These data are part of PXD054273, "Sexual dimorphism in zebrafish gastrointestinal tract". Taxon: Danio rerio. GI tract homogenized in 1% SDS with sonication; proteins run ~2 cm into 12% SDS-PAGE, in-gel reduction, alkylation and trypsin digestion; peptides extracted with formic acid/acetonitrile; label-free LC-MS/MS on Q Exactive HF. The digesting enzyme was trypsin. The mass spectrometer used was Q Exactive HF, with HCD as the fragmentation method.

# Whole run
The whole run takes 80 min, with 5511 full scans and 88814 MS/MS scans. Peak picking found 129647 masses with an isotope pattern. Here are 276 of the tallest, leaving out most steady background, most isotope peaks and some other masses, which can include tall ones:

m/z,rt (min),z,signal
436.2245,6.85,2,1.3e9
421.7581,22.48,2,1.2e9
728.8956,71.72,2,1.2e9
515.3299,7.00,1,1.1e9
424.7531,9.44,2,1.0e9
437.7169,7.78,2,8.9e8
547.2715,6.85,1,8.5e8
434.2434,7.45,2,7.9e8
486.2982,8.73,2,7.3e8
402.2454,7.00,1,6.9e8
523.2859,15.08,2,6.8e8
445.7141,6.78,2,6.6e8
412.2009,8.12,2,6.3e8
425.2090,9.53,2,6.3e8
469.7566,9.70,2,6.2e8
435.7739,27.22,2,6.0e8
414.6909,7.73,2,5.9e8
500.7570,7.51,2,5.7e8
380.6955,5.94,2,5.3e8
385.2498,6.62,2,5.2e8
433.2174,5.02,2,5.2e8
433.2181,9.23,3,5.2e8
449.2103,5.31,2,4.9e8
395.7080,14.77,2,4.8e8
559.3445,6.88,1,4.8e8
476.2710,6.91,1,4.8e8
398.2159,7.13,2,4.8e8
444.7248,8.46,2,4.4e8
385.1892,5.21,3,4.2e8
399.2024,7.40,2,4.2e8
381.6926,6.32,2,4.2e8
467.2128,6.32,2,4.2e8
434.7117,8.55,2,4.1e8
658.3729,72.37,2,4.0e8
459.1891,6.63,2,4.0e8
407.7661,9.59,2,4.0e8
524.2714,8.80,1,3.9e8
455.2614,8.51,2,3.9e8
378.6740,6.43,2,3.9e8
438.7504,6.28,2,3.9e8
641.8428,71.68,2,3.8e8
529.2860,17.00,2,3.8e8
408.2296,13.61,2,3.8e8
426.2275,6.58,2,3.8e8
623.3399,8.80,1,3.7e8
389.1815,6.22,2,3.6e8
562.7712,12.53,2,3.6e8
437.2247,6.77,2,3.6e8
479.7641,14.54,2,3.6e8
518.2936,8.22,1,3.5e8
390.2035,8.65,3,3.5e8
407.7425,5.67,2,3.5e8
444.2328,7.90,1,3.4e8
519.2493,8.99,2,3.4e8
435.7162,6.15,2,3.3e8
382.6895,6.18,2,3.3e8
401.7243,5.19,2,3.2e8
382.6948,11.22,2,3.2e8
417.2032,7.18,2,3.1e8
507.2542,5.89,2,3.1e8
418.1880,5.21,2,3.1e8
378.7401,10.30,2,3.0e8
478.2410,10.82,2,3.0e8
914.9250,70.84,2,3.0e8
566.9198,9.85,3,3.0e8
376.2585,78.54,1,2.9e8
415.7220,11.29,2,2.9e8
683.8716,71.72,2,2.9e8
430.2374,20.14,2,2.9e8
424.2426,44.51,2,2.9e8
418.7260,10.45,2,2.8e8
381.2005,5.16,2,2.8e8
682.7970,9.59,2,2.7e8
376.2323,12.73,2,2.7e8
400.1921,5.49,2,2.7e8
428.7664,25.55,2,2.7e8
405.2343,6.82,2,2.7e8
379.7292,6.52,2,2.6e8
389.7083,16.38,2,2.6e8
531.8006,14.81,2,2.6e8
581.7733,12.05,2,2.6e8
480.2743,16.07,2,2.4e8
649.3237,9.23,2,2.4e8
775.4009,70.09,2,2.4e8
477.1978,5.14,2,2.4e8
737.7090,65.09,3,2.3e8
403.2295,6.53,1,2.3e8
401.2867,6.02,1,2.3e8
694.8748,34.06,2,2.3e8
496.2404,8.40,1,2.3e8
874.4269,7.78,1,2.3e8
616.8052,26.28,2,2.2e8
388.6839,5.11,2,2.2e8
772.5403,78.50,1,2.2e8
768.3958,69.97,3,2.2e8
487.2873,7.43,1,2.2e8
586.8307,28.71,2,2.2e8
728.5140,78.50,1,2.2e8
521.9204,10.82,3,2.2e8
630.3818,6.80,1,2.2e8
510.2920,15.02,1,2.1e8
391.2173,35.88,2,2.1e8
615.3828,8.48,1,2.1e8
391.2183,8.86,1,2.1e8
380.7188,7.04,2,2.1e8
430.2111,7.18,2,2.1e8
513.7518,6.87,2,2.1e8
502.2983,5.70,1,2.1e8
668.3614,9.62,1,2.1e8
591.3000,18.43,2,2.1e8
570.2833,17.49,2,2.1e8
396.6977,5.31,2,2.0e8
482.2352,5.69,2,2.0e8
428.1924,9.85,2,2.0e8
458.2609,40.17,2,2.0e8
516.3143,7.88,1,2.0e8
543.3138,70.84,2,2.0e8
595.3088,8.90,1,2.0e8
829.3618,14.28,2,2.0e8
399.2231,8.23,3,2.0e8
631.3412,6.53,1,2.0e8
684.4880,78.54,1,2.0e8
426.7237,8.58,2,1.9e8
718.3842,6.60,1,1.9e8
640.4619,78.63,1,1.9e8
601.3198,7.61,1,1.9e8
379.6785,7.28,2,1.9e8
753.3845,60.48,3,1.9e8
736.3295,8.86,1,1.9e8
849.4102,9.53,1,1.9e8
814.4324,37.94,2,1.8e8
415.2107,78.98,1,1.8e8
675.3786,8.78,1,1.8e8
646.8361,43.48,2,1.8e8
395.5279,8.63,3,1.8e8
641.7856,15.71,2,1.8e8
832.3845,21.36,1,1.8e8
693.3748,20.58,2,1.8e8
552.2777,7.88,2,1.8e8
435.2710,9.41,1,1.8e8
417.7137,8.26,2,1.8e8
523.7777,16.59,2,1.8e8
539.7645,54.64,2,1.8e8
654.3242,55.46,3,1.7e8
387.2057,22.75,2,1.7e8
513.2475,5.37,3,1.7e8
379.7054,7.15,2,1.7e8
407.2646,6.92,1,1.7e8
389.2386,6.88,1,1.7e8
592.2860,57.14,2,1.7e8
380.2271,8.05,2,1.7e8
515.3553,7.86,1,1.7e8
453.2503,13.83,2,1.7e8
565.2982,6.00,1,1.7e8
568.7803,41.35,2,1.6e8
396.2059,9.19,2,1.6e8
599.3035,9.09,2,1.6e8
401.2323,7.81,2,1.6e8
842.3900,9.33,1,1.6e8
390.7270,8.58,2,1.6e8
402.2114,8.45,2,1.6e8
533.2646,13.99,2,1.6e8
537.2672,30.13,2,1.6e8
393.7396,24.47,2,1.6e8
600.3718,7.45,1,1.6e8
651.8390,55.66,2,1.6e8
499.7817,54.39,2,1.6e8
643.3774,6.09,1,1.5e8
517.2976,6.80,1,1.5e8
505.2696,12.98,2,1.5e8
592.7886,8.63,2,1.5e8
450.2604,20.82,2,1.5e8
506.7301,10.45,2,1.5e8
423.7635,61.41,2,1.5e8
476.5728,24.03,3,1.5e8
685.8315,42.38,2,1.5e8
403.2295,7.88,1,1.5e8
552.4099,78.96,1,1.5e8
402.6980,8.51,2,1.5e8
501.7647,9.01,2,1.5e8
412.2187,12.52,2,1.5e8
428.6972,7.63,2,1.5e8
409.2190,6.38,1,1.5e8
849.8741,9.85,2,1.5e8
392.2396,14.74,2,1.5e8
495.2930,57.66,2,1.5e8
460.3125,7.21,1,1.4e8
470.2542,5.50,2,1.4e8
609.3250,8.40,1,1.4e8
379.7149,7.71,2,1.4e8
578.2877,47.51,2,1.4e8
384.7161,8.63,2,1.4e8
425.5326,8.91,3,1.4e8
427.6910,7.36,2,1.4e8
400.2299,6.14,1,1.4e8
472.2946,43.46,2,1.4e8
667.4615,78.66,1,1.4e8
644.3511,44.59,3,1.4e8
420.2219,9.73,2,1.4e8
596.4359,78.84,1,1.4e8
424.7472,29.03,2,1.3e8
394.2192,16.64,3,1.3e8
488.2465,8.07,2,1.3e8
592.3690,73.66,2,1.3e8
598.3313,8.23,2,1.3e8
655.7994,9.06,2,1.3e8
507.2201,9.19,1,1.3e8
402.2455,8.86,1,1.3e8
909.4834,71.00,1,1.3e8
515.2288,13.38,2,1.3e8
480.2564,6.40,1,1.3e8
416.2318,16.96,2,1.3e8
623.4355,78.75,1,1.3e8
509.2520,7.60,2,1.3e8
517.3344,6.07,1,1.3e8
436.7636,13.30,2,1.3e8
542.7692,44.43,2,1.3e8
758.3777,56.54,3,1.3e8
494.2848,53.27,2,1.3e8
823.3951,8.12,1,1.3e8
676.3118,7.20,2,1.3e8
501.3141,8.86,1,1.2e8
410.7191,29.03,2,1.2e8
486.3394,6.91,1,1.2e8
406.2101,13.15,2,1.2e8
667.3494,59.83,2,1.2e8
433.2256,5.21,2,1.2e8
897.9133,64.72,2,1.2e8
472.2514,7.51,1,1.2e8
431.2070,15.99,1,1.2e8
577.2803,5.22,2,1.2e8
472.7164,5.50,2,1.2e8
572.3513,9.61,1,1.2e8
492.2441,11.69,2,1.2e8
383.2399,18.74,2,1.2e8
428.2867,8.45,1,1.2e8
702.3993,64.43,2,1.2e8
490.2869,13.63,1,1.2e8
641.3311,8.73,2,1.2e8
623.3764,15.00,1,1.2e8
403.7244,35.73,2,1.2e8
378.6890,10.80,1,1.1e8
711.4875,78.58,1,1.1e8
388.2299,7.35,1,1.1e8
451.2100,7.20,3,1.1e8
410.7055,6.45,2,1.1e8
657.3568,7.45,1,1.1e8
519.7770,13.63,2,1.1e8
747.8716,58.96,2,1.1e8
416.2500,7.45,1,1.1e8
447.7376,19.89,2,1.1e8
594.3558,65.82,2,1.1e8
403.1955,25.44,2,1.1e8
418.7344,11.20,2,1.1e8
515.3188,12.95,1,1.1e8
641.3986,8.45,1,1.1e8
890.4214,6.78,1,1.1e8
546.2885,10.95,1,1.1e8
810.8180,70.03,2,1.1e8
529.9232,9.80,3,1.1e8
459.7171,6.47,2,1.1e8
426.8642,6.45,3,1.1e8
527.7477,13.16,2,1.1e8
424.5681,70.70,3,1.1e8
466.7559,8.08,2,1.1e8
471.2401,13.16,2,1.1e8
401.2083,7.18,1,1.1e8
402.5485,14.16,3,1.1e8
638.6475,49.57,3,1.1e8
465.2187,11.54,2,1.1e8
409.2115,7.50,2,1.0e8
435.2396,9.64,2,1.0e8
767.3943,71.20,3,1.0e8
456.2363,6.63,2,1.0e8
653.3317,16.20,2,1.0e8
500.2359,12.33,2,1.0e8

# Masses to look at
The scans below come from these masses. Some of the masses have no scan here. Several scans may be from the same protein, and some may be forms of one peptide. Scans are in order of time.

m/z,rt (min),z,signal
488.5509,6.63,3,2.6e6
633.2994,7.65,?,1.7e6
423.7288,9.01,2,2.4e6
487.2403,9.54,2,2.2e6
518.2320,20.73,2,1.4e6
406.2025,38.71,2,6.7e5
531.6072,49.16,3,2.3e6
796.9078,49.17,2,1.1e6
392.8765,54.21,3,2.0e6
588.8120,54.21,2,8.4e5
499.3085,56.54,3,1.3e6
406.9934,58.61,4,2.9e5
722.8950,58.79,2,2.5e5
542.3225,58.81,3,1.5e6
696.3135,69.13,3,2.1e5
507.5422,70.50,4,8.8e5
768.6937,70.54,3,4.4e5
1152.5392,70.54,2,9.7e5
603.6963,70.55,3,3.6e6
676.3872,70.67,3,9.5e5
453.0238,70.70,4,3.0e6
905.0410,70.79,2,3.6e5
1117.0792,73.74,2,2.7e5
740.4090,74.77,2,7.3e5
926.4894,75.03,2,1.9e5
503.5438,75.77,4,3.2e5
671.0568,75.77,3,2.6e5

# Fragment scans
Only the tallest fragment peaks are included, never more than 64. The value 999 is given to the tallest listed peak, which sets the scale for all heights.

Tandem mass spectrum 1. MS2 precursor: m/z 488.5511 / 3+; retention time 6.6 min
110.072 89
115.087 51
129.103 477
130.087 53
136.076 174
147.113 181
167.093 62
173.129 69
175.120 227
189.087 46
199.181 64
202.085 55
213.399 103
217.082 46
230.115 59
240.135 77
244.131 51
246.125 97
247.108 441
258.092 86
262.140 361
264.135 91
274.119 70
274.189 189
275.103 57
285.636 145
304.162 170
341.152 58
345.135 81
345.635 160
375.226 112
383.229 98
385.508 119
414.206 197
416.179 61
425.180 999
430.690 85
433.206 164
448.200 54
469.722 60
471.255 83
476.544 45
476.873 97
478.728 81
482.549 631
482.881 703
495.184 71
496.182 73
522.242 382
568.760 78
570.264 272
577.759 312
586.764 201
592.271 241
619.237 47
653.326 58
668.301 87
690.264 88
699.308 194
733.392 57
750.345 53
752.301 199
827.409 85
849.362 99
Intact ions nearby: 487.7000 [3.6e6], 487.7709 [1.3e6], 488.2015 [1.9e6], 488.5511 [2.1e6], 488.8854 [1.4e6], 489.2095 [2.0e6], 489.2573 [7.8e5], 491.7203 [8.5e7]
Fragment annotation:
- y1 +R, 175.12
- y2 +E, 304.16
- y3 +E, 433.21
- y4 +H, 570.26
- y4^2+, 285.64
- y5 +E, 699.31
- y6 +K, 827.41
- y6^2+, 414.21
- y7^2+ +E, 478.73
- y8^2+ +S, 522.24
- y9^2+ +E, 586.76
- y10^2+ +Y, 668.30
- y3-17, 416.18
- y5-18^2+, 341.15
- y7-18^2+, 469.72
- y9-18^2+, 577.76
- b2-18, 274.12
- b2-17, 275.10
- b5-18, 619.24
- a2, 264.14
- p-18^3+, 482.55
- p-17^3+, 482.88
- internal-ES-28, 189.09
- internal-ES, 217.08
- imm(H), 110.07
- imm(Y), 136.08
Interpretation: QYESEKEHEER
Conf.: 99%
From: Uncharacterized protein LOC641325 precursor (zgc:158580, A8E4Z6)

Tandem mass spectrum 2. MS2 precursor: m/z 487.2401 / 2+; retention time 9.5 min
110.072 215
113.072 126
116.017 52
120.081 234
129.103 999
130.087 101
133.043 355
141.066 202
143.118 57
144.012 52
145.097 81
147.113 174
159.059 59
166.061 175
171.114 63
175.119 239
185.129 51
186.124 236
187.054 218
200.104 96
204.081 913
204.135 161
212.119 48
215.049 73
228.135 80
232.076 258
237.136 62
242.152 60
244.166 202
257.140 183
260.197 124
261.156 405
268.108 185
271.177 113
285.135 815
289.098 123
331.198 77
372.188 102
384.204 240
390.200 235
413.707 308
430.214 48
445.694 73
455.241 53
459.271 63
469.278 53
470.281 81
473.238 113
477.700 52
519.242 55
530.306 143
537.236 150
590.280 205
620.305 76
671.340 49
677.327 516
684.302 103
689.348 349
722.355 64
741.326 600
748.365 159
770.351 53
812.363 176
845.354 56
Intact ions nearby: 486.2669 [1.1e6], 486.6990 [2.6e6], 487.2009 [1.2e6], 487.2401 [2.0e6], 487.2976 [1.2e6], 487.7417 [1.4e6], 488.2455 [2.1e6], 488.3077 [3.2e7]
Fragment annotation:
- y1 +K, 147.11
- y2 +G, 204.14
- y3 +E[Carbamidomethyl], 390.20
- y4 +E, 519.24
- y5 +A, 590.28
- y6 +V, 689.35
- y7^2+ +H, 413.71
- b2 +FH, 285.14
- b3 +V, 384.20
- b4 +A, 455.24
- b6 +EE[Carbamidomethyl], 770.35
- y1-18, 129.10
- y1-17, 130.09
- y2-18, 186.12
- y3-18, 372.19
- y6-18, 671.34
- a2, 257.14
- imm(H), 110.07
- imm(F), 120.08
Interpretation: FHVAEE[Carbamidomethyl]GK
Conf.: 75%
From: Phosphoglycerate kinase (pgk1, Q7ZV29), if the peptide is right

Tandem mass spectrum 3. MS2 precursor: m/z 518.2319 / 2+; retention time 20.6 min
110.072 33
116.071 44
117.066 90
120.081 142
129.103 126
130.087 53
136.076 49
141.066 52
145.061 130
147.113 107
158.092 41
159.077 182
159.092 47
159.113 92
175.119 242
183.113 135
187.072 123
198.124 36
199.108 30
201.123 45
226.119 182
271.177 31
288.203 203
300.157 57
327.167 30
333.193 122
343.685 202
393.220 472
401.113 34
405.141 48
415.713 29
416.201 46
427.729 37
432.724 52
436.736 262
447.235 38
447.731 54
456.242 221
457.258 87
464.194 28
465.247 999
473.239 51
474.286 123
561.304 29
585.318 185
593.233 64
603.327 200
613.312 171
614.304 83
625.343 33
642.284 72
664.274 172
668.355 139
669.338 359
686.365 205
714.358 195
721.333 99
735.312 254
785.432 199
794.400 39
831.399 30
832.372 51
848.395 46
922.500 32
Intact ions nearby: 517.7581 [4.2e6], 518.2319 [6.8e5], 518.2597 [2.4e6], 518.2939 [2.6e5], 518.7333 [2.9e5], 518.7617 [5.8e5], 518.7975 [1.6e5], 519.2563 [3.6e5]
Fragment annotation:
- y1 +K, 147.11
- y2 +W, 333.19
- y4 +EV, 561.30
- y5 +C[Carbamidomethyl], 721.33
- b2 +DA, 187.07
- y1-18, 129.10
- y1-17, 130.09
- y6-17, 832.37
- a2, 159.08
- imm(W), 159.09
Interpretation: DAQC[Carbamidomethyl]EVWK
Conf.: 85%
From: Uncharacterized protein LOC641325 precursor (zgc:158580, A8E4Z6)

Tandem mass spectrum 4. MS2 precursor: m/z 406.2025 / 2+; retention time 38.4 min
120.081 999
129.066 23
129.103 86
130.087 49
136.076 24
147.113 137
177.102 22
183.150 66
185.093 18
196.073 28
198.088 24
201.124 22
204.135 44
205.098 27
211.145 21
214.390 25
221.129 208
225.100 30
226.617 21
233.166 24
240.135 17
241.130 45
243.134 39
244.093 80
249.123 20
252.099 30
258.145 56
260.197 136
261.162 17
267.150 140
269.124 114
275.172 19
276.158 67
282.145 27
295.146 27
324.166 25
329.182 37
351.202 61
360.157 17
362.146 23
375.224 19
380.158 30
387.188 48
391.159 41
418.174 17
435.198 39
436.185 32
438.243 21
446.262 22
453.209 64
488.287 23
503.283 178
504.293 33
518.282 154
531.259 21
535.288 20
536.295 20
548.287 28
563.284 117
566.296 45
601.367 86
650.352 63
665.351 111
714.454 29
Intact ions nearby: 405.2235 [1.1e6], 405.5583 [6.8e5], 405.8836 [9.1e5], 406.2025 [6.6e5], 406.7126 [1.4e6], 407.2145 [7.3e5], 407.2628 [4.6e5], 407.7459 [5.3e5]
Fragment annotation:
- y1 +K, 147.11
- y2 +G, 204.14
- y3 +F, 351.20
- y5 +PD, 563.28
- y5^2+, 282.15
- b2 +TF, 249.12
- y1-18, 129.10
- y1-17, 130.09
- a2, 221.13
- internal-FG-28, 177.10
- internal-FG, 205.10
- internal-FPD, 360.16
- imm(F), 120.08
Interpretation: TFPDFGK
Conf.: 90%
From: Uncharacterized protein LOC641325 precursor (zgc:158580, A8E4Z6)
Probable second peptide in the scan: SHVLELPYAGK, 3+, precursor 405.22. Ions: b2 225.10, y3 275.17, b3 324.17, y5 535.29, b5 566.30

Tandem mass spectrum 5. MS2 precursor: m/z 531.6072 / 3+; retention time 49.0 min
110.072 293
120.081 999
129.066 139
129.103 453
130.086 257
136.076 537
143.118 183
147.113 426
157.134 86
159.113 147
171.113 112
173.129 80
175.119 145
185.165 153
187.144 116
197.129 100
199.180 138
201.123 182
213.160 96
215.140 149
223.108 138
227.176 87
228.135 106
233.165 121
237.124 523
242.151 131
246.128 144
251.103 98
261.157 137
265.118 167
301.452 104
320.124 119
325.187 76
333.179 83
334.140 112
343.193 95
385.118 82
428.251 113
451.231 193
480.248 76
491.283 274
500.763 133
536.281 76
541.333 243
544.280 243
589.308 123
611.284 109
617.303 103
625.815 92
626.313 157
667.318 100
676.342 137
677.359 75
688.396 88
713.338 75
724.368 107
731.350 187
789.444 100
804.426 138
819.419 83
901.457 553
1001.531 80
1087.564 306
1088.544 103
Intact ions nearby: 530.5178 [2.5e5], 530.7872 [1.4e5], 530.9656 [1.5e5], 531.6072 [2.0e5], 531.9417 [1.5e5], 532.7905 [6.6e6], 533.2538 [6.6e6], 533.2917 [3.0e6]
Fragment annotation:
- y1 +K, 147.11
- y3 +AD, 333.18
- y4 +F, 480.25
- y5 +H, 617.30
- y6 +N, 731.35
- y8 +GI, 901.46
- y8^2+, 451.23
- y9^2+ +V, 500.76
- y10 +S, 1087.56
- y10^2+, 544.28
- y11^2+ +Y, 625.82
- y12^2+ +T, 676.34
- b2 +AG, 129.07
- b3 +L, 242.15
- b4 +T, 343.19
- y1-18, 129.10
- y1-17, 130.09
- y6-18, 713.34
- y13-17^2+, 724.37
- b4-18, 325.19
- internal-GL-28, 143.12
- internal-GL, 171.11
- internal-LT-28, 187.14
- internal-LT-18, 197.13
- internal-LT, 215.14
- internal-YS-28, 223.11
- internal-IN, 228.14
- internal-TY-28, 237.12
- internal-YS, 251.10
- internal-TY, 265.12
- internal-FAD, 334.14
- imm(H), 110.07
- imm(F), 120.08
- imm(Y), 136.08
Interpretation: AGLTYSVGINHFADK
Conf.: 99%
From: Uncharacterized protein LOC641325 precursor (zgc:158580, A8E4Z6)

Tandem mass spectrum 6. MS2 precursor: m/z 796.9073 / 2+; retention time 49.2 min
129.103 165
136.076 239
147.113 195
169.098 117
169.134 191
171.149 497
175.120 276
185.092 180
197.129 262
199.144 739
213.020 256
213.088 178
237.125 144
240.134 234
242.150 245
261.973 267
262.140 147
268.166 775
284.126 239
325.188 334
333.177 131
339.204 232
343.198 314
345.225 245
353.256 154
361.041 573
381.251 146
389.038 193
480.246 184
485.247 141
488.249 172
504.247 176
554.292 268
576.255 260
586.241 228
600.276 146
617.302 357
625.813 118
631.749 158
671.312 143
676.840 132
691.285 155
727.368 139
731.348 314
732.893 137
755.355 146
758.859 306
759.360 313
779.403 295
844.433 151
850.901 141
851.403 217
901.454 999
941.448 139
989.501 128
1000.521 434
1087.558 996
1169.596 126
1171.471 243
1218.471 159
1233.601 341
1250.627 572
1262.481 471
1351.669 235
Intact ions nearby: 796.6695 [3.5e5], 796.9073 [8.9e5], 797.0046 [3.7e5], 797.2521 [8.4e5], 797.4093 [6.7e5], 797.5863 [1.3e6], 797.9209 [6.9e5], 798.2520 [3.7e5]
Same neutral mass as scan 5, at another charge and at about the same time. Recurring here: scan 5's y1, y3, y4, y5, y6, y8, y10 and y11^2+.
Fragment annotation:
- y1 +K, 147.11
- y2 +D, 262.14
- y3 +A, 333.18
- y4 +F, 480.25
- y5 +H, 617.30
- y6 +N, 731.35
- y7 +I, 844.43
- y8 +G, 901.45
- y9 +V, 1000.52
- y10 +S, 1087.56
- y11 +Y, 1250.63
- y11^2+, 625.81
- y12 +T, 1351.67
- b3 +AGL, 242.15
- b4 +T, 343.20
- y1-18, 129.10
- y5-17, 600.28
- y11-17, 1233.60
- b4-18, 325.19
- b5-18, 488.25
- imm(Y), 136.08
Interpretation: AGLTYSVGINHFADK
Conf.: 99%
From: Uncharacterized protein LOC641325 precursor (zgc:158580, A8E4Z6)

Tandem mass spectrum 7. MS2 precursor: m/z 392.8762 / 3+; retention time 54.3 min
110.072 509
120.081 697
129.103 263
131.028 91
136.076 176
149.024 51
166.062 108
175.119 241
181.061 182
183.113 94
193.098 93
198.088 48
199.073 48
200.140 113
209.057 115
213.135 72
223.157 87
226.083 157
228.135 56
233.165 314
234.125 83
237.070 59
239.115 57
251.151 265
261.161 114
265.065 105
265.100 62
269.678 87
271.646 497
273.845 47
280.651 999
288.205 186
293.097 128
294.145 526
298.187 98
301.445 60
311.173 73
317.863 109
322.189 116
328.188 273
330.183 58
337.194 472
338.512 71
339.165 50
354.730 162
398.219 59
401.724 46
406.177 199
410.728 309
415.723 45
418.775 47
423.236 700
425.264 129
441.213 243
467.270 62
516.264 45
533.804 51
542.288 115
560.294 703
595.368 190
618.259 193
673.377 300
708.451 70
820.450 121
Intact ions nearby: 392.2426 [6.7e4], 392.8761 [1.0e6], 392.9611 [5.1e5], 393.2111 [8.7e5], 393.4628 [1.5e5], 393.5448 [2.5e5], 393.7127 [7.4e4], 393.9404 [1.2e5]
Fragment annotation:
- y1 +R, 175.12
- y2 +F, 322.19
- y3 +T, 423.24
- y4 +H, 560.29
- y4^2+, 280.65
- y5 +L, 673.38
- y5^2+, 337.19
- y6 +F, 820.45
- y6^2+, 410.73
- y7^2+ +L, 467.27
- y4-18, 542.29
- y4-18^2+, 271.65
- y5-18^2+, 328.19
- y6-18^2+, 401.72
- b2-18, 226.08
- b3-18, 339.17
- internal-NL-28, 200.14
- internal-LH-28, 223.16
- internal-NL, 228.14
- internal-LF-28, 233.17
- internal-HT, 239.12
- internal-LH, 251.15
- internal-LF, 261.16
- internal-FLH, 398.22
- imm(H), 110.07
- imm(F), 120.08
Interpretation: ENLFLHTFR
Conf.: 98%
From: Uncharacterized protein LOC641325 precursor (zgc:158580, A8E4Z6)

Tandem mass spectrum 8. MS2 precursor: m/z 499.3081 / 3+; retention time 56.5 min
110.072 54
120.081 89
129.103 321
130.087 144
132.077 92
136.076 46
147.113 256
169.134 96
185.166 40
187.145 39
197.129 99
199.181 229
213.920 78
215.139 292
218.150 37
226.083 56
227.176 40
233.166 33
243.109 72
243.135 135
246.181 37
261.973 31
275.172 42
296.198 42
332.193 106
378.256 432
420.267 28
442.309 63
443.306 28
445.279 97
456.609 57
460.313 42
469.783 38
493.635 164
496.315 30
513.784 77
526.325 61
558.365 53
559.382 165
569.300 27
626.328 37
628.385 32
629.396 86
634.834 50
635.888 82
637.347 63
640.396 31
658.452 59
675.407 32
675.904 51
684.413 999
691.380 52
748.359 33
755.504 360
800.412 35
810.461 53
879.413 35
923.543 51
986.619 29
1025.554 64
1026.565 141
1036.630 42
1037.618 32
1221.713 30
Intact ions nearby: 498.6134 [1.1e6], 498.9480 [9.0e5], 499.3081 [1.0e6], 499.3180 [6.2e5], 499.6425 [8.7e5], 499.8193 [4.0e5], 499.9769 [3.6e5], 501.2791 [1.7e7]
Fragment annotation:
- y1 +K, 147.11
- y2 +A, 218.15
- y3 +G, 275.17
- y4 +G, 332.19
- y5 +L, 445.28
- y6 +I, 558.37
- y7 +A, 629.40
- y12^2+, 635.89
- y13^2+ +P, 684.41
- y13^3+, 456.61
- b8^2+, 469.78
- b9^2+ +I, 526.33
- b13^2+, 675.41
- y1-18, 129.10
- y1-17, 130.09
- y13-17^2+, 675.90
- p-17^3+, 493.64
- imm(F), 120.08
Interpretation: KPQRPFLAILGGAK
Conf.: 99%
From: Phosphoglycerate kinase (pgk1, Q7ZV29)

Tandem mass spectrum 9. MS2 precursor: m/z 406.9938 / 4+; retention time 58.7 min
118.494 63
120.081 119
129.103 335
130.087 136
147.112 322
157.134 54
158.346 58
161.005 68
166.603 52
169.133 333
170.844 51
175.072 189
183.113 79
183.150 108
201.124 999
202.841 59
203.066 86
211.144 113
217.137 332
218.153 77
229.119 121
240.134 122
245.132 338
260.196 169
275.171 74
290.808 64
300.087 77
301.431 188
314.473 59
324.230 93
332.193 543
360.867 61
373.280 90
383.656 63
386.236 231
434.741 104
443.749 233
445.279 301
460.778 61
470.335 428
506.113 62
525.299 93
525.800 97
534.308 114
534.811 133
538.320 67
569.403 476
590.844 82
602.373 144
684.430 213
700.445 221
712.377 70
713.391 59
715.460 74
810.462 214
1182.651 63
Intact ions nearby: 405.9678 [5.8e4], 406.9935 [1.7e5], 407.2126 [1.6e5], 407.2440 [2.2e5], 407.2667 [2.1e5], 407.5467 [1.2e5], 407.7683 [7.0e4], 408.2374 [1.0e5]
Against scan 8, the neutral mass is about 129.04 Da heavier. The peaks in common include scan 8's y1, y2, y3, y4 and y5. Shifted by that mass, divided by the ion's charge: scan 8's b8^2+ to 534.31 (b9^2+ here), b9^2+ to 590.84 (b10^2+ here).
Fragment annotation:
- y1 +K, 147.11
- y2 +A, 218.15
- y3 +G, 275.17
- y4 +G, 332.19
- y4^2+, 166.60
- y5 +L, 445.28
- b9^2+, 534.31
- b10^2+ +I, 590.84
- y1-18, 129.10
- y1-17, 130.09
- y2-17, 201.12
- b2-18, 240.13
- b9-18^2+, 525.30
- b9-17^2+, 525.80
- imm(F), 120.08
- b9^2+ 13C, 534.81
Interpretation: EKPQRPFLAILGGAK
Conf.: 90%
From: Phosphoglycerate kinase (pgk1, Q7ZV29)

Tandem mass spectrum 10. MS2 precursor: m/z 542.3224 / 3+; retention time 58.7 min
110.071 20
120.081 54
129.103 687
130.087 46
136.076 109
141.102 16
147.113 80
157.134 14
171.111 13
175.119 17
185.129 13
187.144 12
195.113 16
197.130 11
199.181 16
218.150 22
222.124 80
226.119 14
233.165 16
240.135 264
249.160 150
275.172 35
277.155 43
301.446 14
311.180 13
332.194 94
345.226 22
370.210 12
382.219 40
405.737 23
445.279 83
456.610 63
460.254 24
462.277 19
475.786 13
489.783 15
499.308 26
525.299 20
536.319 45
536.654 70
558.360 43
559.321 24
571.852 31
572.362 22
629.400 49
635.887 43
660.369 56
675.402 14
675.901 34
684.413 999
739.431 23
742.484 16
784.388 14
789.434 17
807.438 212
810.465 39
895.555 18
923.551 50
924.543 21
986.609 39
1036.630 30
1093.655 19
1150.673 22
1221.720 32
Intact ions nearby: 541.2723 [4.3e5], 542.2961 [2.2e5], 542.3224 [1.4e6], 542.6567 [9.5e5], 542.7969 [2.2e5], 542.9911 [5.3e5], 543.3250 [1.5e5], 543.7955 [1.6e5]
The same neutral mass as scan 9, in a different charge state and at about the same time. Shared peaks include scan 9's y1, y2, y3, y4 and y5.
Fragment annotation:
- y1 +K, 147.11
- y2 +A, 218.15
- y3 +G, 275.17
- y4 +G, 332.19
- y5 +L, 445.28
- y6 +I, 558.36
- y7 +A, 629.40
- y8 +L, 742.48
- y10 +PF, 986.61
- y11^2+ +R, 571.85
- y12^2+ +Q, 635.89
- y13^2+ +P, 684.41
- y13^3+, 456.61
- y14^3+ +K, 499.31
- b12^2+, 675.90
- y1-18, 129.10
- y1-17, 130.09
- b2-18, 240.14
- b5-18^2+, 311.18
- b8-18^2+, 489.78
- b9-18^2+, 525.30
- p-18^3+, 536.32
- p-17^3+, 536.65
- internal-LA-28, 157.13
- internal-LG, 171.11
- internal-LA, 185.13
- internal-PQ, 226.12
- internal-PQR, 382.22
- internal-PQRPFL, 739.43
- imm(F), 120.08
Interpretation: EKPQRPFLAILGGAK
Conf.: 99%
From: Phosphoglycerate kinase (pgk1, Q7ZV29)

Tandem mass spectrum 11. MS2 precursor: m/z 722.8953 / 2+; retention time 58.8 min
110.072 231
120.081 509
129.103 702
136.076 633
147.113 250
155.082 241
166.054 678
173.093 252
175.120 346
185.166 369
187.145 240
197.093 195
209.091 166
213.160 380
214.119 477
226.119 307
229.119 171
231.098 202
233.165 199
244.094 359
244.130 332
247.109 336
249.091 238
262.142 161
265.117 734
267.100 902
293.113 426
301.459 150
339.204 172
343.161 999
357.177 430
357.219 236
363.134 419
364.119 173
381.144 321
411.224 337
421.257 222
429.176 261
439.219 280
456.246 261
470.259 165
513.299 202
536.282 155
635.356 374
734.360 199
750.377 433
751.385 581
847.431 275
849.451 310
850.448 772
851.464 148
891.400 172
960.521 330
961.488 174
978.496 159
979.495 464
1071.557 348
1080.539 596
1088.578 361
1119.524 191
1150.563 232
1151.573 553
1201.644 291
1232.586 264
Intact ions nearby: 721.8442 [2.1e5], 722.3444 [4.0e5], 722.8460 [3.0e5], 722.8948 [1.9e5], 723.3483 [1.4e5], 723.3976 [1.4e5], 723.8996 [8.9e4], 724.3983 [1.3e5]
Fragment annotation:
- y1 +K, 147.11
- y2 +D, 262.14
- y6, 734.36
- y7 +I, 847.43
- y8 +L, 960.52
- y9 +Q, 1088.58
- y10 +I, 1201.64
- b2 +DK, 244.13
- b3 +I, 357.22
- b8^2+, 470.26
- y1-18, 129.10
- y9-17, 1071.56
- y9-17^2+, 536.28
- b2-18, 226.12
- b3-18, 339.20
Interpretation: DKIQLINNMLDK
Conf.: 99%
From: Phosphoglycerate kinase (pgk1, Q7ZV29)
Probable second peptide in the scan: EYATEVDVDFVR, 2+, precursor 721.84. Ions: y1 175.12, b2 293.11, y3 421.26, y5 635.36, y6 750.38, y7 849.45, y8 978.50

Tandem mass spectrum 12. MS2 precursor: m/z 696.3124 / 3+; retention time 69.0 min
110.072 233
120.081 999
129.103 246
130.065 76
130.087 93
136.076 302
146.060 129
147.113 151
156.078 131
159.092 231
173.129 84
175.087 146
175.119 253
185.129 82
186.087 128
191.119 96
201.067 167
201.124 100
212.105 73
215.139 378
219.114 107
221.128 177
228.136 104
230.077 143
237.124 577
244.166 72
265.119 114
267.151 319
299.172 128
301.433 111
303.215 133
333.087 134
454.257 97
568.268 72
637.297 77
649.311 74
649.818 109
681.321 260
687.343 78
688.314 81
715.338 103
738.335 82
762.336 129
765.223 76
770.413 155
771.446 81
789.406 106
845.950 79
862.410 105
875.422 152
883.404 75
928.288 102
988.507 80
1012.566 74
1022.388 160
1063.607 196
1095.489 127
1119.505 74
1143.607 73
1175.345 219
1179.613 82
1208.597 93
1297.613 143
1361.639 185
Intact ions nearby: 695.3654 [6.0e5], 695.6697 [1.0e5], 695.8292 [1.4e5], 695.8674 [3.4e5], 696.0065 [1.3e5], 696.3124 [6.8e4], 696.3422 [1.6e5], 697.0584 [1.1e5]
Fragment annotation:
- y1 +R, 175.12
- y2 +K, 303.22
- y6, 762.34
- y7 +L, 875.42
- y8 +L, 988.51
- y9^2+ +M[Oxidation], 568.27
- y11 +PE, 1361.64
- y11^2+, 681.32
- a2, 267.15
- internal-DGC[Carbamidomethyl], 333.09
- imm(F), 120.08
Interpretation: FFDGC[Carbamidomethyl]VPEM[Oxidation]LLNDDDKR
Conf.: 90%
From: Methionine--tRNA ligase, cytoplasmic (mars1, A0AB32TPL0)

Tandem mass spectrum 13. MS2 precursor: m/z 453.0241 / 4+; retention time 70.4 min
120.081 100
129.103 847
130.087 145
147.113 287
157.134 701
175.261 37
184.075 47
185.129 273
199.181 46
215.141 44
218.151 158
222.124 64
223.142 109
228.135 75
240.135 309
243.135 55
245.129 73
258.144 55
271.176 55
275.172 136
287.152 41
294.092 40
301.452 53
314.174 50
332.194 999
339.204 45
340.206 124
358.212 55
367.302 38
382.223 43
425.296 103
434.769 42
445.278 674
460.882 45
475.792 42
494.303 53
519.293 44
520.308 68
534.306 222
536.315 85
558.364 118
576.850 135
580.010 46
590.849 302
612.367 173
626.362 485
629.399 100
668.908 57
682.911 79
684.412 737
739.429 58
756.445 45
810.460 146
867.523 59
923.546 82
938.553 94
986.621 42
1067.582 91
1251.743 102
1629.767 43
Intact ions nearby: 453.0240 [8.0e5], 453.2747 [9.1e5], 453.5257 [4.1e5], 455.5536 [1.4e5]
Against scan 9, this peptide measures about 184.12 Da heavier. Recurring here: that scan's y1, y2, y3, y4 and y5. Shifted by that mass, divided by the ion's charge: that scan's b9^2+ to 626.36 (b11^2+ here), b10^2+ to 682.91 (b12^2+ here).
Fragment annotation:
- y1 +K, 147.11
- y2 +A, 218.15
- y3 +G, 275.17
- y4 +G, 332.19
- y5 +L, 445.28
- y5^2+, 223.14
- y6 +I, 558.36
- y7 +A, 629.40
- y13^2+, 684.41
- b2 +AL, 185.13
- b3 +E, 314.17
- b9^2+, 534.31
- b10^2+ +L, 590.85
- b11^2+ +A, 626.36
- b12^2+ +I, 682.91
- y1-18, 129.10
- y1-17, 130.09
- y3-17, 258.14
- y6-17^2+, 271.18
- y7-17, 612.37
- a2, 157.13
- internal-LE-28, 215.14
- internal-LGG, 228.14
- internal-LE, 243.14
- internal-PF, 245.13
- internal-PFL, 358.21
- internal-PQR, 382.22
- internal-PQRPFL, 739.43
- imm(F), 120.08
Interpretation: ALEKPQRPFLAILGGAK
Conf.: 99%
From: Phosphoglycerate kinase (pgk1, Q7ZV29)

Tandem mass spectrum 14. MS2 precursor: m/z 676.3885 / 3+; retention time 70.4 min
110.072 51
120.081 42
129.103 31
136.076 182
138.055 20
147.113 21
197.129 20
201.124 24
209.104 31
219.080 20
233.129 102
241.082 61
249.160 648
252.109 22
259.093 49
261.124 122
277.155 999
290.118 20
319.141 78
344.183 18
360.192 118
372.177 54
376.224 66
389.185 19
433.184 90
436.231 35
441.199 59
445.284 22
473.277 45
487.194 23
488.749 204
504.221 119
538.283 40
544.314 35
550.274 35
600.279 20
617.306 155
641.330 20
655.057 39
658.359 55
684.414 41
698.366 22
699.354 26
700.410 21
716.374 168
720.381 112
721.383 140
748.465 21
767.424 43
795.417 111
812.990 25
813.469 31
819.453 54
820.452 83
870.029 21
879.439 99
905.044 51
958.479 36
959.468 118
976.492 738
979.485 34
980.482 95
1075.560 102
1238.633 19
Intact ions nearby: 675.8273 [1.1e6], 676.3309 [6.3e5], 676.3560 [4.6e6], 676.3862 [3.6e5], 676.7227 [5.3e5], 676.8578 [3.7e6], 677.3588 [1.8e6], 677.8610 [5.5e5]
Relative to scan 13, the neutral mass is about 218.08 Da heavier. The two peak together, so the shorter may have broken off the longer in the ion source. Shared peaks include that scan's y1, y5 and y13^2+.
Fragment annotation:
- y1 +K, 147.11
- y5, 445.28
- y13^2+, 684.41
- y14^2+ +K, 748.47
- y15^2+ +E, 812.99
- y17^2+ +AL, 905.04
- b2 +AM[Oxidation], 219.08
- b3 +A, 290.12
- y1-18, 129.10
- y2-17, 201.12
- p-64^3+, 655.06
- imm(F), 120.08
Interpretation: AM[Oxidation]ALEKPQRPFLAILGGAK
Conf.: 70%
From: Phosphoglycerate kinase (pgk1, Q7ZV29), if the peptide is right

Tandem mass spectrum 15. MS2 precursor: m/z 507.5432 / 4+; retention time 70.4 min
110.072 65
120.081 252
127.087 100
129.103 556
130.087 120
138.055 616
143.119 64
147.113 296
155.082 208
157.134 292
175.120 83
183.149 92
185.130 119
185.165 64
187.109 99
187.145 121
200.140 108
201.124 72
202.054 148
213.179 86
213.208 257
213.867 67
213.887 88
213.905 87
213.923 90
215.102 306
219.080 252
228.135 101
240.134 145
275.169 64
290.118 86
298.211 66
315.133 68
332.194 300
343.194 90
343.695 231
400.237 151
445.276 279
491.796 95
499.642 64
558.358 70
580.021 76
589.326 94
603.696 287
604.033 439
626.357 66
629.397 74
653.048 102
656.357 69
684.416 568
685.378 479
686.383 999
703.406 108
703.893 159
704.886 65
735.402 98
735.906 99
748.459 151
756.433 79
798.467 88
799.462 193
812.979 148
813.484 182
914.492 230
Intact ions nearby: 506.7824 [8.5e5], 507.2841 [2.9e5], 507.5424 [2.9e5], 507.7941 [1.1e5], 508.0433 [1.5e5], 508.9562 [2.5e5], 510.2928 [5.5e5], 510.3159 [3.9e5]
Relative to scan 13, this peptide measures about 218.08 Da heavier. Recurring here: scan 13's y1, y3, y4, y5, y6, y7 and y13^2+. Moved by the same mass, divided by the ion's charge: that scan's b11^2+ to 735.40 (b13^2+ here).
Fragment annotation:
- y1 +K, 147.11
- y3 +GA, 275.17
- y4 +G, 332.19
- y5 +L, 445.28
- y6 +I, 558.36
- y7 +A, 629.40
- y13^2+, 684.42
- y14^2+ +K, 748.46
- y15^2+ +E, 812.98
- y16^3+ +L, 580.02
- y17^3+ +A, 603.70
- b2 +AM[Oxidation], 219.08
- b3 +A, 290.12
- b13^2+, 735.40
- y1-18, 129.10
- y1-17, 130.09
- y2-18, 200.14
- y2-17, 201.12
- b2-64, 155.08
- internal-LGG, 228.14
- internal-LAI, 298.21
- imm(F), 120.08
- y17^3+ 13C, 604.03
- b13^2+ 13C, 735.91
- y15^2+ 13C, 813.48
Interpretation: AM[Oxidation]ALEKPQRPFLAILGGAK
Conf.: 99%
From: Phosphoglycerate kinase (pgk1, Q7ZV29)

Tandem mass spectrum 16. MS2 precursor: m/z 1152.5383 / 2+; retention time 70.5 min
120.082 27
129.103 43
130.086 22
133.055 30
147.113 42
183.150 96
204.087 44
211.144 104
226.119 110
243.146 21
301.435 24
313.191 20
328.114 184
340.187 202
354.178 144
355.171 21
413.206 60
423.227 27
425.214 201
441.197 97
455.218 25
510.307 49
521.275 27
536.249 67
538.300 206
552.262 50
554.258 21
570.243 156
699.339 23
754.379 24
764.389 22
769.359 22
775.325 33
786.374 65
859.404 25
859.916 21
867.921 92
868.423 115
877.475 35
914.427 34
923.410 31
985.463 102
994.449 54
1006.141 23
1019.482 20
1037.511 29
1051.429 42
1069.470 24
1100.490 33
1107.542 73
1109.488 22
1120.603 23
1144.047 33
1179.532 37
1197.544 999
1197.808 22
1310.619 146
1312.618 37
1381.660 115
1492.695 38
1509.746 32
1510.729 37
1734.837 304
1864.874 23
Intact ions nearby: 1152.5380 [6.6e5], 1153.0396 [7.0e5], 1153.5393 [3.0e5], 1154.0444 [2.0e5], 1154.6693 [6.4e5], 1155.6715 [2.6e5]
Fragment annotation:
- y1 +K, 147.11
- y3 +FE, 423.23
- y4 +E, 552.26
- y5 +F, 699.34
- y6 +S, 786.37
- y7 +Q, 914.43
- y8 +A, 985.46
- y9 +D, 1100.49
- y10 +P, 1197.54
- y11 +I, 1310.62
- y12 +A, 1381.66
- y13 +Q, 1509.75
- y15 +PQ, 1734.84
- y15^2+, 867.92
- y18^2+ +PIE, 1037.51
- b3 +DDP, 328.11
- b4 +I, 441.20
- b5 +E, 570.24
- b8 +PQQ, 923.41
- b9 +A, 994.45
- b10 +I, 1107.54
- y1-18, 129.10
- y1-17, 130.09
- y10-18, 1179.53
- y13-17, 1492.70
- y15-17^2+, 859.40
- a4, 413.21
- internal-PI-28, 183.15
- internal-PI, 211.14
- internal-PQ, 226.12
- internal-PIE, 340.19
- internal-PQQ, 354.18
- internal-PQQA, 425.21
- internal-PQQAI, 538.30
- imm(F), 120.08
- y15^2+ 13C, 868.42
Interpretation: DDPIEPQQAIPDAQSFEFEK
Conf.: 99%
From: Uncharacterized protein LOC641325 precursor (zgc:158580, A8E4Z6)

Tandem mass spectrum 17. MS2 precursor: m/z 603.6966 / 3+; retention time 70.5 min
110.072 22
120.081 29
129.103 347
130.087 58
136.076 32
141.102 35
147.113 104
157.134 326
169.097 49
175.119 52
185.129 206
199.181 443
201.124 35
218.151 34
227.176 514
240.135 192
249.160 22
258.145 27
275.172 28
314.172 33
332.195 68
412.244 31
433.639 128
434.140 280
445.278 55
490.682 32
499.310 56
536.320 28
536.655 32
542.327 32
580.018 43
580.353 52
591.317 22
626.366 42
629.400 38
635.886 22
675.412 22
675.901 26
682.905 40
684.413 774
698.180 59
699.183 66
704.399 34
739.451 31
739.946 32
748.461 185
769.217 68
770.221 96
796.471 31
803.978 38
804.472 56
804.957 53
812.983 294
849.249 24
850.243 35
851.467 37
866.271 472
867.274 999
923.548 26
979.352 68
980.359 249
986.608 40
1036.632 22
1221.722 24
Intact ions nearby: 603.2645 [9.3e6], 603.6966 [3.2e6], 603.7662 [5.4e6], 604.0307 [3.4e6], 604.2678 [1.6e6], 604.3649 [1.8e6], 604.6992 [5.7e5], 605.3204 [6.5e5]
The same neutral mass as scan 13, in a different charge state and at about the same time. The peaks in common include scan 13's b12^2+, y1, y2, y3, y4, y5, y7 and y13^2+.
Fragment annotation:
- y1 +K, 147.11
- y2 +A, 218.15
- y3 +G, 275.17
- y4 +G, 332.20
- y5 +L, 445.28
- y7 +AI, 629.40
- y10 +PFL, 986.61
- y12^2+ +QR, 635.89
- y13^2+ +P, 684.41
- y14^2+ +K, 748.46
- y14^3+, 499.31
- y15^2+ +E, 812.98
- y15^3+, 542.33
- y16^3+ +L, 580.02
- b2 +AL, 185.13
- b3 +E, 314.17
- b7^2+, 412.24
- b11^2+, 626.37
- b12^2+ +I, 682.91
- b13^2+ +L, 739.45
- b15^2+ +GG, 796.47
- y1-18, 129.10
- y1-17, 130.09
- y2-17, 201.12
- y3-17, 258.15
- y13-17^2+, 675.90
- y14-17^2+, 739.95
- y15-18^2+, 803.98
- y15-17^2+, 804.47
- a2, 157.13
- imm(F), 120.08
- y16^3+ 13C, 580.35
Interpretation: ALEKPQRPFLAILGGAK
Conf.: 99%
From: Phosphoglycerate kinase (pgk1, Q7ZV29)

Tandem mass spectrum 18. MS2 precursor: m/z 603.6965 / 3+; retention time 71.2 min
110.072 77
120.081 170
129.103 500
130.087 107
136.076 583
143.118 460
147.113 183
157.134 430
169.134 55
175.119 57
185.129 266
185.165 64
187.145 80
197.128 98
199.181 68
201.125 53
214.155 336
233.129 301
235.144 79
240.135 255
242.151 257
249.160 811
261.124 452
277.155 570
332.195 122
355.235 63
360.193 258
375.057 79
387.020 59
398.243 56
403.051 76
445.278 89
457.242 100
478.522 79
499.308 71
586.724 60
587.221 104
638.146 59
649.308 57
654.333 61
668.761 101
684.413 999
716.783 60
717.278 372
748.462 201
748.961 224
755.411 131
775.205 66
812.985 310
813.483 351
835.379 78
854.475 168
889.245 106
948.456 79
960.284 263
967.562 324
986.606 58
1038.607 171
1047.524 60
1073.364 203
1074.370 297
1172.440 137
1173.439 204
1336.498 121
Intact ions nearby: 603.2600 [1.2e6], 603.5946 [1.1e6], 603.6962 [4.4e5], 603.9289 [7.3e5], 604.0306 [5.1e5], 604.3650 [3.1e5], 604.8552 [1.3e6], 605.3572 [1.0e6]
Same precursor as scan 17. The peaks in common include that scan's y1, y4, y5, y10, y13^2+, y14^2+, y14^3+ and y15^2+.
Fragment annotation:
- y1 +K, 147.11
- y4 +GGA, 332.20
- y5 +L, 445.28
- y10, 986.61
- y13^2+ +PQR, 684.41
- y14^2+ +K, 748.46
- y14^3+, 499.31
- y15^2+ +E, 812.99
- b2 +AL, 185.13
- y1-18, 129.10
- y1-17, 130.09
- y2-17, 201.13
- a2, 157.13
- internal-AILG, 355.24
- imm(F), 120.08
- y14^2+ 13C, 748.96
- y15^2+ 13C, 813.48
Interpretation: ALEKPQRPFLAILGGAK
Conf.: 90%
From: Phosphoglycerate kinase (pgk1, Q7ZV29)

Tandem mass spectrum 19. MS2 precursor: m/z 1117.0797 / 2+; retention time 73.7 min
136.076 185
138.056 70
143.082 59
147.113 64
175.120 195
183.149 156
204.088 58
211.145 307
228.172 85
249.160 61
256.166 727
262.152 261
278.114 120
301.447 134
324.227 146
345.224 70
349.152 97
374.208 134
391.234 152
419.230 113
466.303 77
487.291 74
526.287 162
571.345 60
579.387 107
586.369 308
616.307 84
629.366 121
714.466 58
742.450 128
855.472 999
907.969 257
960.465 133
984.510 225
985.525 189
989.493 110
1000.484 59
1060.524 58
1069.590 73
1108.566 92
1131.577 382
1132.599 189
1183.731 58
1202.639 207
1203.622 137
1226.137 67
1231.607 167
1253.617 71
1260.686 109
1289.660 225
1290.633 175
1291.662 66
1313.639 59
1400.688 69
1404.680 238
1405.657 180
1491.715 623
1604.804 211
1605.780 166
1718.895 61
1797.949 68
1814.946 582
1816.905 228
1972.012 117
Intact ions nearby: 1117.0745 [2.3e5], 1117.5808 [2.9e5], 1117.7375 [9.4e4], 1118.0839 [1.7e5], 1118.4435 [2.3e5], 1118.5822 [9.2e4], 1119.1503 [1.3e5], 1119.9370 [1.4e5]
Fragment annotation:
- y1 +R, 175.12
- y3 +AV, 345.22
- y5 +LQ, 586.37
- y8 +PGD, 855.47
- y9 +E, 984.51
- y10 +F, 1131.58
- y11 +A, 1202.64
- y12 +S, 1289.66
- y13 +D, 1404.68
- y14 +S, 1491.72
- y15 +L, 1604.80
- y17 +PL, 1814.95
- y17^2+, 907.97
- y18^2+ +Y, 989.49
- b2 +AA, 143.08
- b3 +L, 256.17
- b4 +Y, 419.23
- b6 +PL, 629.37
- b7 +L, 742.45
- a3, 228.17
- a4, 391.23
- p-17^2+, 1108.57
- internal-PL-28, 183.15
- internal-PL, 211.15
- internal-PLL, 324.23
- internal-LYP, 374.21
- internal-LYPL, 487.29
- internal-PLLSD, 526.29
- imm(Y), 136.08
Interpretation: AALYPLLSDSAFEPGDLQAVR
Conf.: 99%
From: Methionine--tRNA ligase, cytoplasmic (mars1, A0AB32TPL0)

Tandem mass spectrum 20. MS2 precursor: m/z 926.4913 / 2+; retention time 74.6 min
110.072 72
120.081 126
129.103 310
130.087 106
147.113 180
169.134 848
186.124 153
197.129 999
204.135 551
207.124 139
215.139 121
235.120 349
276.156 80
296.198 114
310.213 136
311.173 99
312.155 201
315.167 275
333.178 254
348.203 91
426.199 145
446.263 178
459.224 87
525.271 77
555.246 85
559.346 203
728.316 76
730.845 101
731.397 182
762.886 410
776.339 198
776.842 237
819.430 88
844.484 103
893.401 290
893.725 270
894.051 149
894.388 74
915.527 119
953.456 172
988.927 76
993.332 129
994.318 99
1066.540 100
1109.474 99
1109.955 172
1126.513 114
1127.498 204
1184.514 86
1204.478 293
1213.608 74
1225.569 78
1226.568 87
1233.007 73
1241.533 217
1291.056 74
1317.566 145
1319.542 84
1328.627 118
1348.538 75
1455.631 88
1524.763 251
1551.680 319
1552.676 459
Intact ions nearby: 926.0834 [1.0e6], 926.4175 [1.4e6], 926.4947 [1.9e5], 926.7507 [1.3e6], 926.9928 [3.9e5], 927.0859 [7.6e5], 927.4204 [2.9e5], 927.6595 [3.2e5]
Fragment annotation:
- y1 +K, 147.11
- y2 +E, 276.16
- y8, 953.46
- y9 +I, 1066.54
- y10 +F, 1213.61
- y11 +D, 1328.63
- y13 +PV, 1524.76
- y13^2+, 762.89
- y14^2+ +L, 819.43
- b2 +IT, 215.14
- b13^2+, 731.40
- y1-18, 129.10
- y1-17, 130.09
- y9-17^2+, 525.27
- b2-18, 197.13
- b3-18, 310.21
- internal-PVD, 312.16
- internal-ADK, 315.17
- internal-PVDF, 459.22
- imm(F), 120.08
Interpretation: ITLPVDFITADKFDEK
Conf.: 99%
From: Phosphoglycerate kinase (pgk1, Q7ZV29)

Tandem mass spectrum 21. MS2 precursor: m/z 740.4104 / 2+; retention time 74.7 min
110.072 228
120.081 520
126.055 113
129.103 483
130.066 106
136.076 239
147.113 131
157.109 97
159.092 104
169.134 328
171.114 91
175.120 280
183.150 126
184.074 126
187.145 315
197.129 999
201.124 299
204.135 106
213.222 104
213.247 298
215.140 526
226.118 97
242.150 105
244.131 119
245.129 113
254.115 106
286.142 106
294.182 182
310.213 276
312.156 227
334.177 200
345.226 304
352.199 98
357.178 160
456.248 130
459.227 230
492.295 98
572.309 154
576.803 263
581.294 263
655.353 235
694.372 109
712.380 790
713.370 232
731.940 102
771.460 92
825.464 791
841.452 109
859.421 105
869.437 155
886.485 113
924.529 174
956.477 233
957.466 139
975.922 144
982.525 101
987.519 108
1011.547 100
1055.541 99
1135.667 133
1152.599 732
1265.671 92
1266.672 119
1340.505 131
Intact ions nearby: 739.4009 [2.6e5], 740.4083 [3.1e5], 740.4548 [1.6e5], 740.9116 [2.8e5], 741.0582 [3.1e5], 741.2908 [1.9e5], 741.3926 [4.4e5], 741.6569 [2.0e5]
Against scan 20, this peptide measures about 372.16 Da lighter. Recurring here: that scan's b2. Moved by the same mass: that scan's y8 to 581.29 (y5 here), y9 to 694.37 (y6 here), y10 to 841.45 (y7 here), y11 to 956.48 (y8 here), y13 to 1152.60 (y10 here).
Fragment annotation:
- y2 +KF, 294.18
- y5 +TAD, 581.29
- y6 +I, 694.37
- y7 +F, 841.45
- y8 +D, 956.48
- y9 +V, 1055.54
- y10 +P, 1152.60
- y10^2+, 576.80
- y11 +L, 1265.67
- b2 +IT, 215.14
- b2-18, 197.13
- b3-18, 310.21
- a2, 187.15
- internal-PVD, 312.16
- internal-PVDF, 459.23
- internal-PVDFI, 572.31
- imm(F), 120.08
- y11 13C, 1266.67
Interpretation: ITLPVDFITADKF
Conf.: 99%
From: Phosphoglycerate kinase (pgk1, Q7ZV29)

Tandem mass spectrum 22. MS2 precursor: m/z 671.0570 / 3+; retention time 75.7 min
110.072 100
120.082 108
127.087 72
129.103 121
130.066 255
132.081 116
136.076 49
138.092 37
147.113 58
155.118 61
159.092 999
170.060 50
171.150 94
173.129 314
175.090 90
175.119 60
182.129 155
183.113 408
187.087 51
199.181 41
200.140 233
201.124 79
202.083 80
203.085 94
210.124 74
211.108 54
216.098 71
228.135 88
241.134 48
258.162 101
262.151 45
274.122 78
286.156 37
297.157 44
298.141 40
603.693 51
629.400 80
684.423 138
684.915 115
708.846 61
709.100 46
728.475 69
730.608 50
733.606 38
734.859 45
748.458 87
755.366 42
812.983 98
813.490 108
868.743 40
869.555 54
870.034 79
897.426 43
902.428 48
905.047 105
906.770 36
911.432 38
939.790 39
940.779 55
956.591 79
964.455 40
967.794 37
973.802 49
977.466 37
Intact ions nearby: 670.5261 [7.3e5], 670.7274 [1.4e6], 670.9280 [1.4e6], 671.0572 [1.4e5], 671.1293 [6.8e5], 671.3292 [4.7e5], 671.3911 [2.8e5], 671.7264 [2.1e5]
Relative to scan 15, this peptide measures about 15.99 Da lighter. Shared peaks include that scan's y1, y7, y13^2+, y14^2+ and y15^2+. Shifted by that mass: that scan's b2 to 203.09, b3 to 274.12.
Fragment annotation:
- y1 +K, 147.11
- y3^2+ +GA, 138.09
- y7, 629.40
- y13^2+, 684.42
- y14^2+ +K, 748.46
- y15^2+ +E, 812.98
- y17^2+ +AL, 905.05
- b2 +AM, 203.09
- b3 +A, 274.12
- y1-18, 129.10
- y2-18, 200.14
- y2-17, 201.12
- a2, 175.09
- imm(F), 120.08
- y15^2+ 13C, 813.49
Interpretation: AMALEKPQRPFLAILGGAK
Conf.: 90%
From: Phosphoglycerate kinase (pgk1, Q7ZV29)

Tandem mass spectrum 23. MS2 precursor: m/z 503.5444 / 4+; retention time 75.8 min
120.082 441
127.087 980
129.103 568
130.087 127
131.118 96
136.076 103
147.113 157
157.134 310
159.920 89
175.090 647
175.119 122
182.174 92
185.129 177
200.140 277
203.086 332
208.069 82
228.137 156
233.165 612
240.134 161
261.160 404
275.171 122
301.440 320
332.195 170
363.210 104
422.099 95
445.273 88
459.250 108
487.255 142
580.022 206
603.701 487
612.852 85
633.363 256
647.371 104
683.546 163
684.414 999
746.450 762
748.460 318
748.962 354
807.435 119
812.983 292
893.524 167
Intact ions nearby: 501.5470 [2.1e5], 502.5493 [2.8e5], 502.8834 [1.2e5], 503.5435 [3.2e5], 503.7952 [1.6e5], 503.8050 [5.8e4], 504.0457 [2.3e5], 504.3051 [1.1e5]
The same neutral mass as scan 22, at another charge and at about the same time. Recurring here: scan 22's b2, y1, y13^2+, y14^2+ and y15^2+.
Fragment annotation:
- y1 +K, 147.11
- y3 +GA, 275.17
- y4 +G, 332.20
- y5 +L, 445.27
- y13^2+, 684.41
- y14^2+ +K, 748.46
- y15^2+ +E, 812.98
- y16^3+ +L, 580.02
- y17^3+ +A, 603.70
- y18^3+ +M, 647.37
- b2 +AM, 203.09
- y1-18, 129.10
- y1-17, 130.09
- y2-18, 200.14
- a2, 175.09
- internal-LGG, 228.14
- imm(F), 120.08
- y14^2+ 13C, 748.96
Interpretation: AMALEKPQRPFLAILGGAK
Conf.: 99%
From: Phosphoglycerate kinase (pgk1, Q7ZV29)

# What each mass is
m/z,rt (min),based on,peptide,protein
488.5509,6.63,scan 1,QYESEKEHEER,Uncharacterized protein LOC641325 precursor (A8E4Z6)
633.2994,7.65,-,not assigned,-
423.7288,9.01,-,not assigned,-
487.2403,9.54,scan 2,FHVAEE[Carbamidomethyl]GK (uncertain),"pgk1, if the peptide is right"
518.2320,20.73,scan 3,DAQC[Carbamidomethyl]EVWK,Uncharacterized protein LOC641325 precursor (A8E4Z6)
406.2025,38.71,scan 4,TFPDFGK,Uncharacterized protein LOC641325 precursor (A8E4Z6)
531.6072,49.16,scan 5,AGLTYSVGINHFADK,Uncharacterized protein LOC641325 precursor (A8E4Z6)
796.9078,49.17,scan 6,AGLTYSVGINHFADK,Uncharacterized protein LOC641325 precursor (A8E4Z6)
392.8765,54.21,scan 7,ENLFLHTFR,Uncharacterized protein LOC641325 precursor (A8E4Z6)
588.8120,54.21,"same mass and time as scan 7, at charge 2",ENLFLHTFR,Uncharacterized protein LOC641325 precursor (A8E4Z6)
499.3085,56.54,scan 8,KPQRPFLAILGGAK,pgk1
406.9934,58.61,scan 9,EKPQRPFLAILGGAK,pgk1
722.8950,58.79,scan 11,DKIQLINNMLDK,pgk1
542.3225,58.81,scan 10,EKPQRPFLAILGGAK,pgk1
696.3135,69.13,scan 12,FFDGC[Carbamidomethyl]VPEM[Oxidation]LLNDDDKR,mars1
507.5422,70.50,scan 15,AM[Oxidation]ALEKPQRPFLAILGGAK,pgk1
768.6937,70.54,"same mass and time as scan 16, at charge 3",DDPIEPQQAIPDAQSFEFEK,Uncharacterized protein LOC641325 precursor (A8E4Z6)
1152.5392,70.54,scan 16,DDPIEPQQAIPDAQSFEFEK,Uncharacterized protein LOC641325 precursor (A8E4Z6)
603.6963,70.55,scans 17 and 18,ALEKPQRPFLAILGGAK,pgk1
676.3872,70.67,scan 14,AM[Oxidation]ALEKPQRPFLAILGGAK (uncertain),"pgk1, if the peptide is right"
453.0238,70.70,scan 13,ALEKPQRPFLAILGGAK,pgk1
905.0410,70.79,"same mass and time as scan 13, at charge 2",ALEKPQRPFLAILGGAK,pgk1
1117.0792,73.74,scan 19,AALYPLLSDSAFEPGDLQAVR,mars1
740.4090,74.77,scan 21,ITLPVDFITADKF,pgk1
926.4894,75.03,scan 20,ITLPVDFITADKFDEK,pgk1
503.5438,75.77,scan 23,AMALEKPQRPFLAILGGAK,pgk1
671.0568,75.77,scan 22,AMALEKPQRPFLAILGGAK,pgk1

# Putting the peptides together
- Scans 1, 3, 4, 5, 6, 7 and 16: 6 peptides of Uncharacterized protein LOC641325 precursor (zgc:158580, A8E4Z6). These scans cover residues 24-30, 105-124, 130-137, 251-270 and 278-292 of its 313 residues.
- Scans 8, 9, 10, 11, 13, 15, 17, 18, 20, 21, 22 and 23: 7 peptides of Phosphoglycerate kinase (pgk1, Q7ZV29). These scans cover residues 198-216, 219-230 and 280-295 of its 417 residues. Scans 2 and 14 may belong here too.
- Scans 12 and 19: 2 peptides of Methionine--tRNA ligase, cytoplasmic (mars1, A0AB32TPL0). These scans cover residues 176-196 and 691-707 of its 942 residues.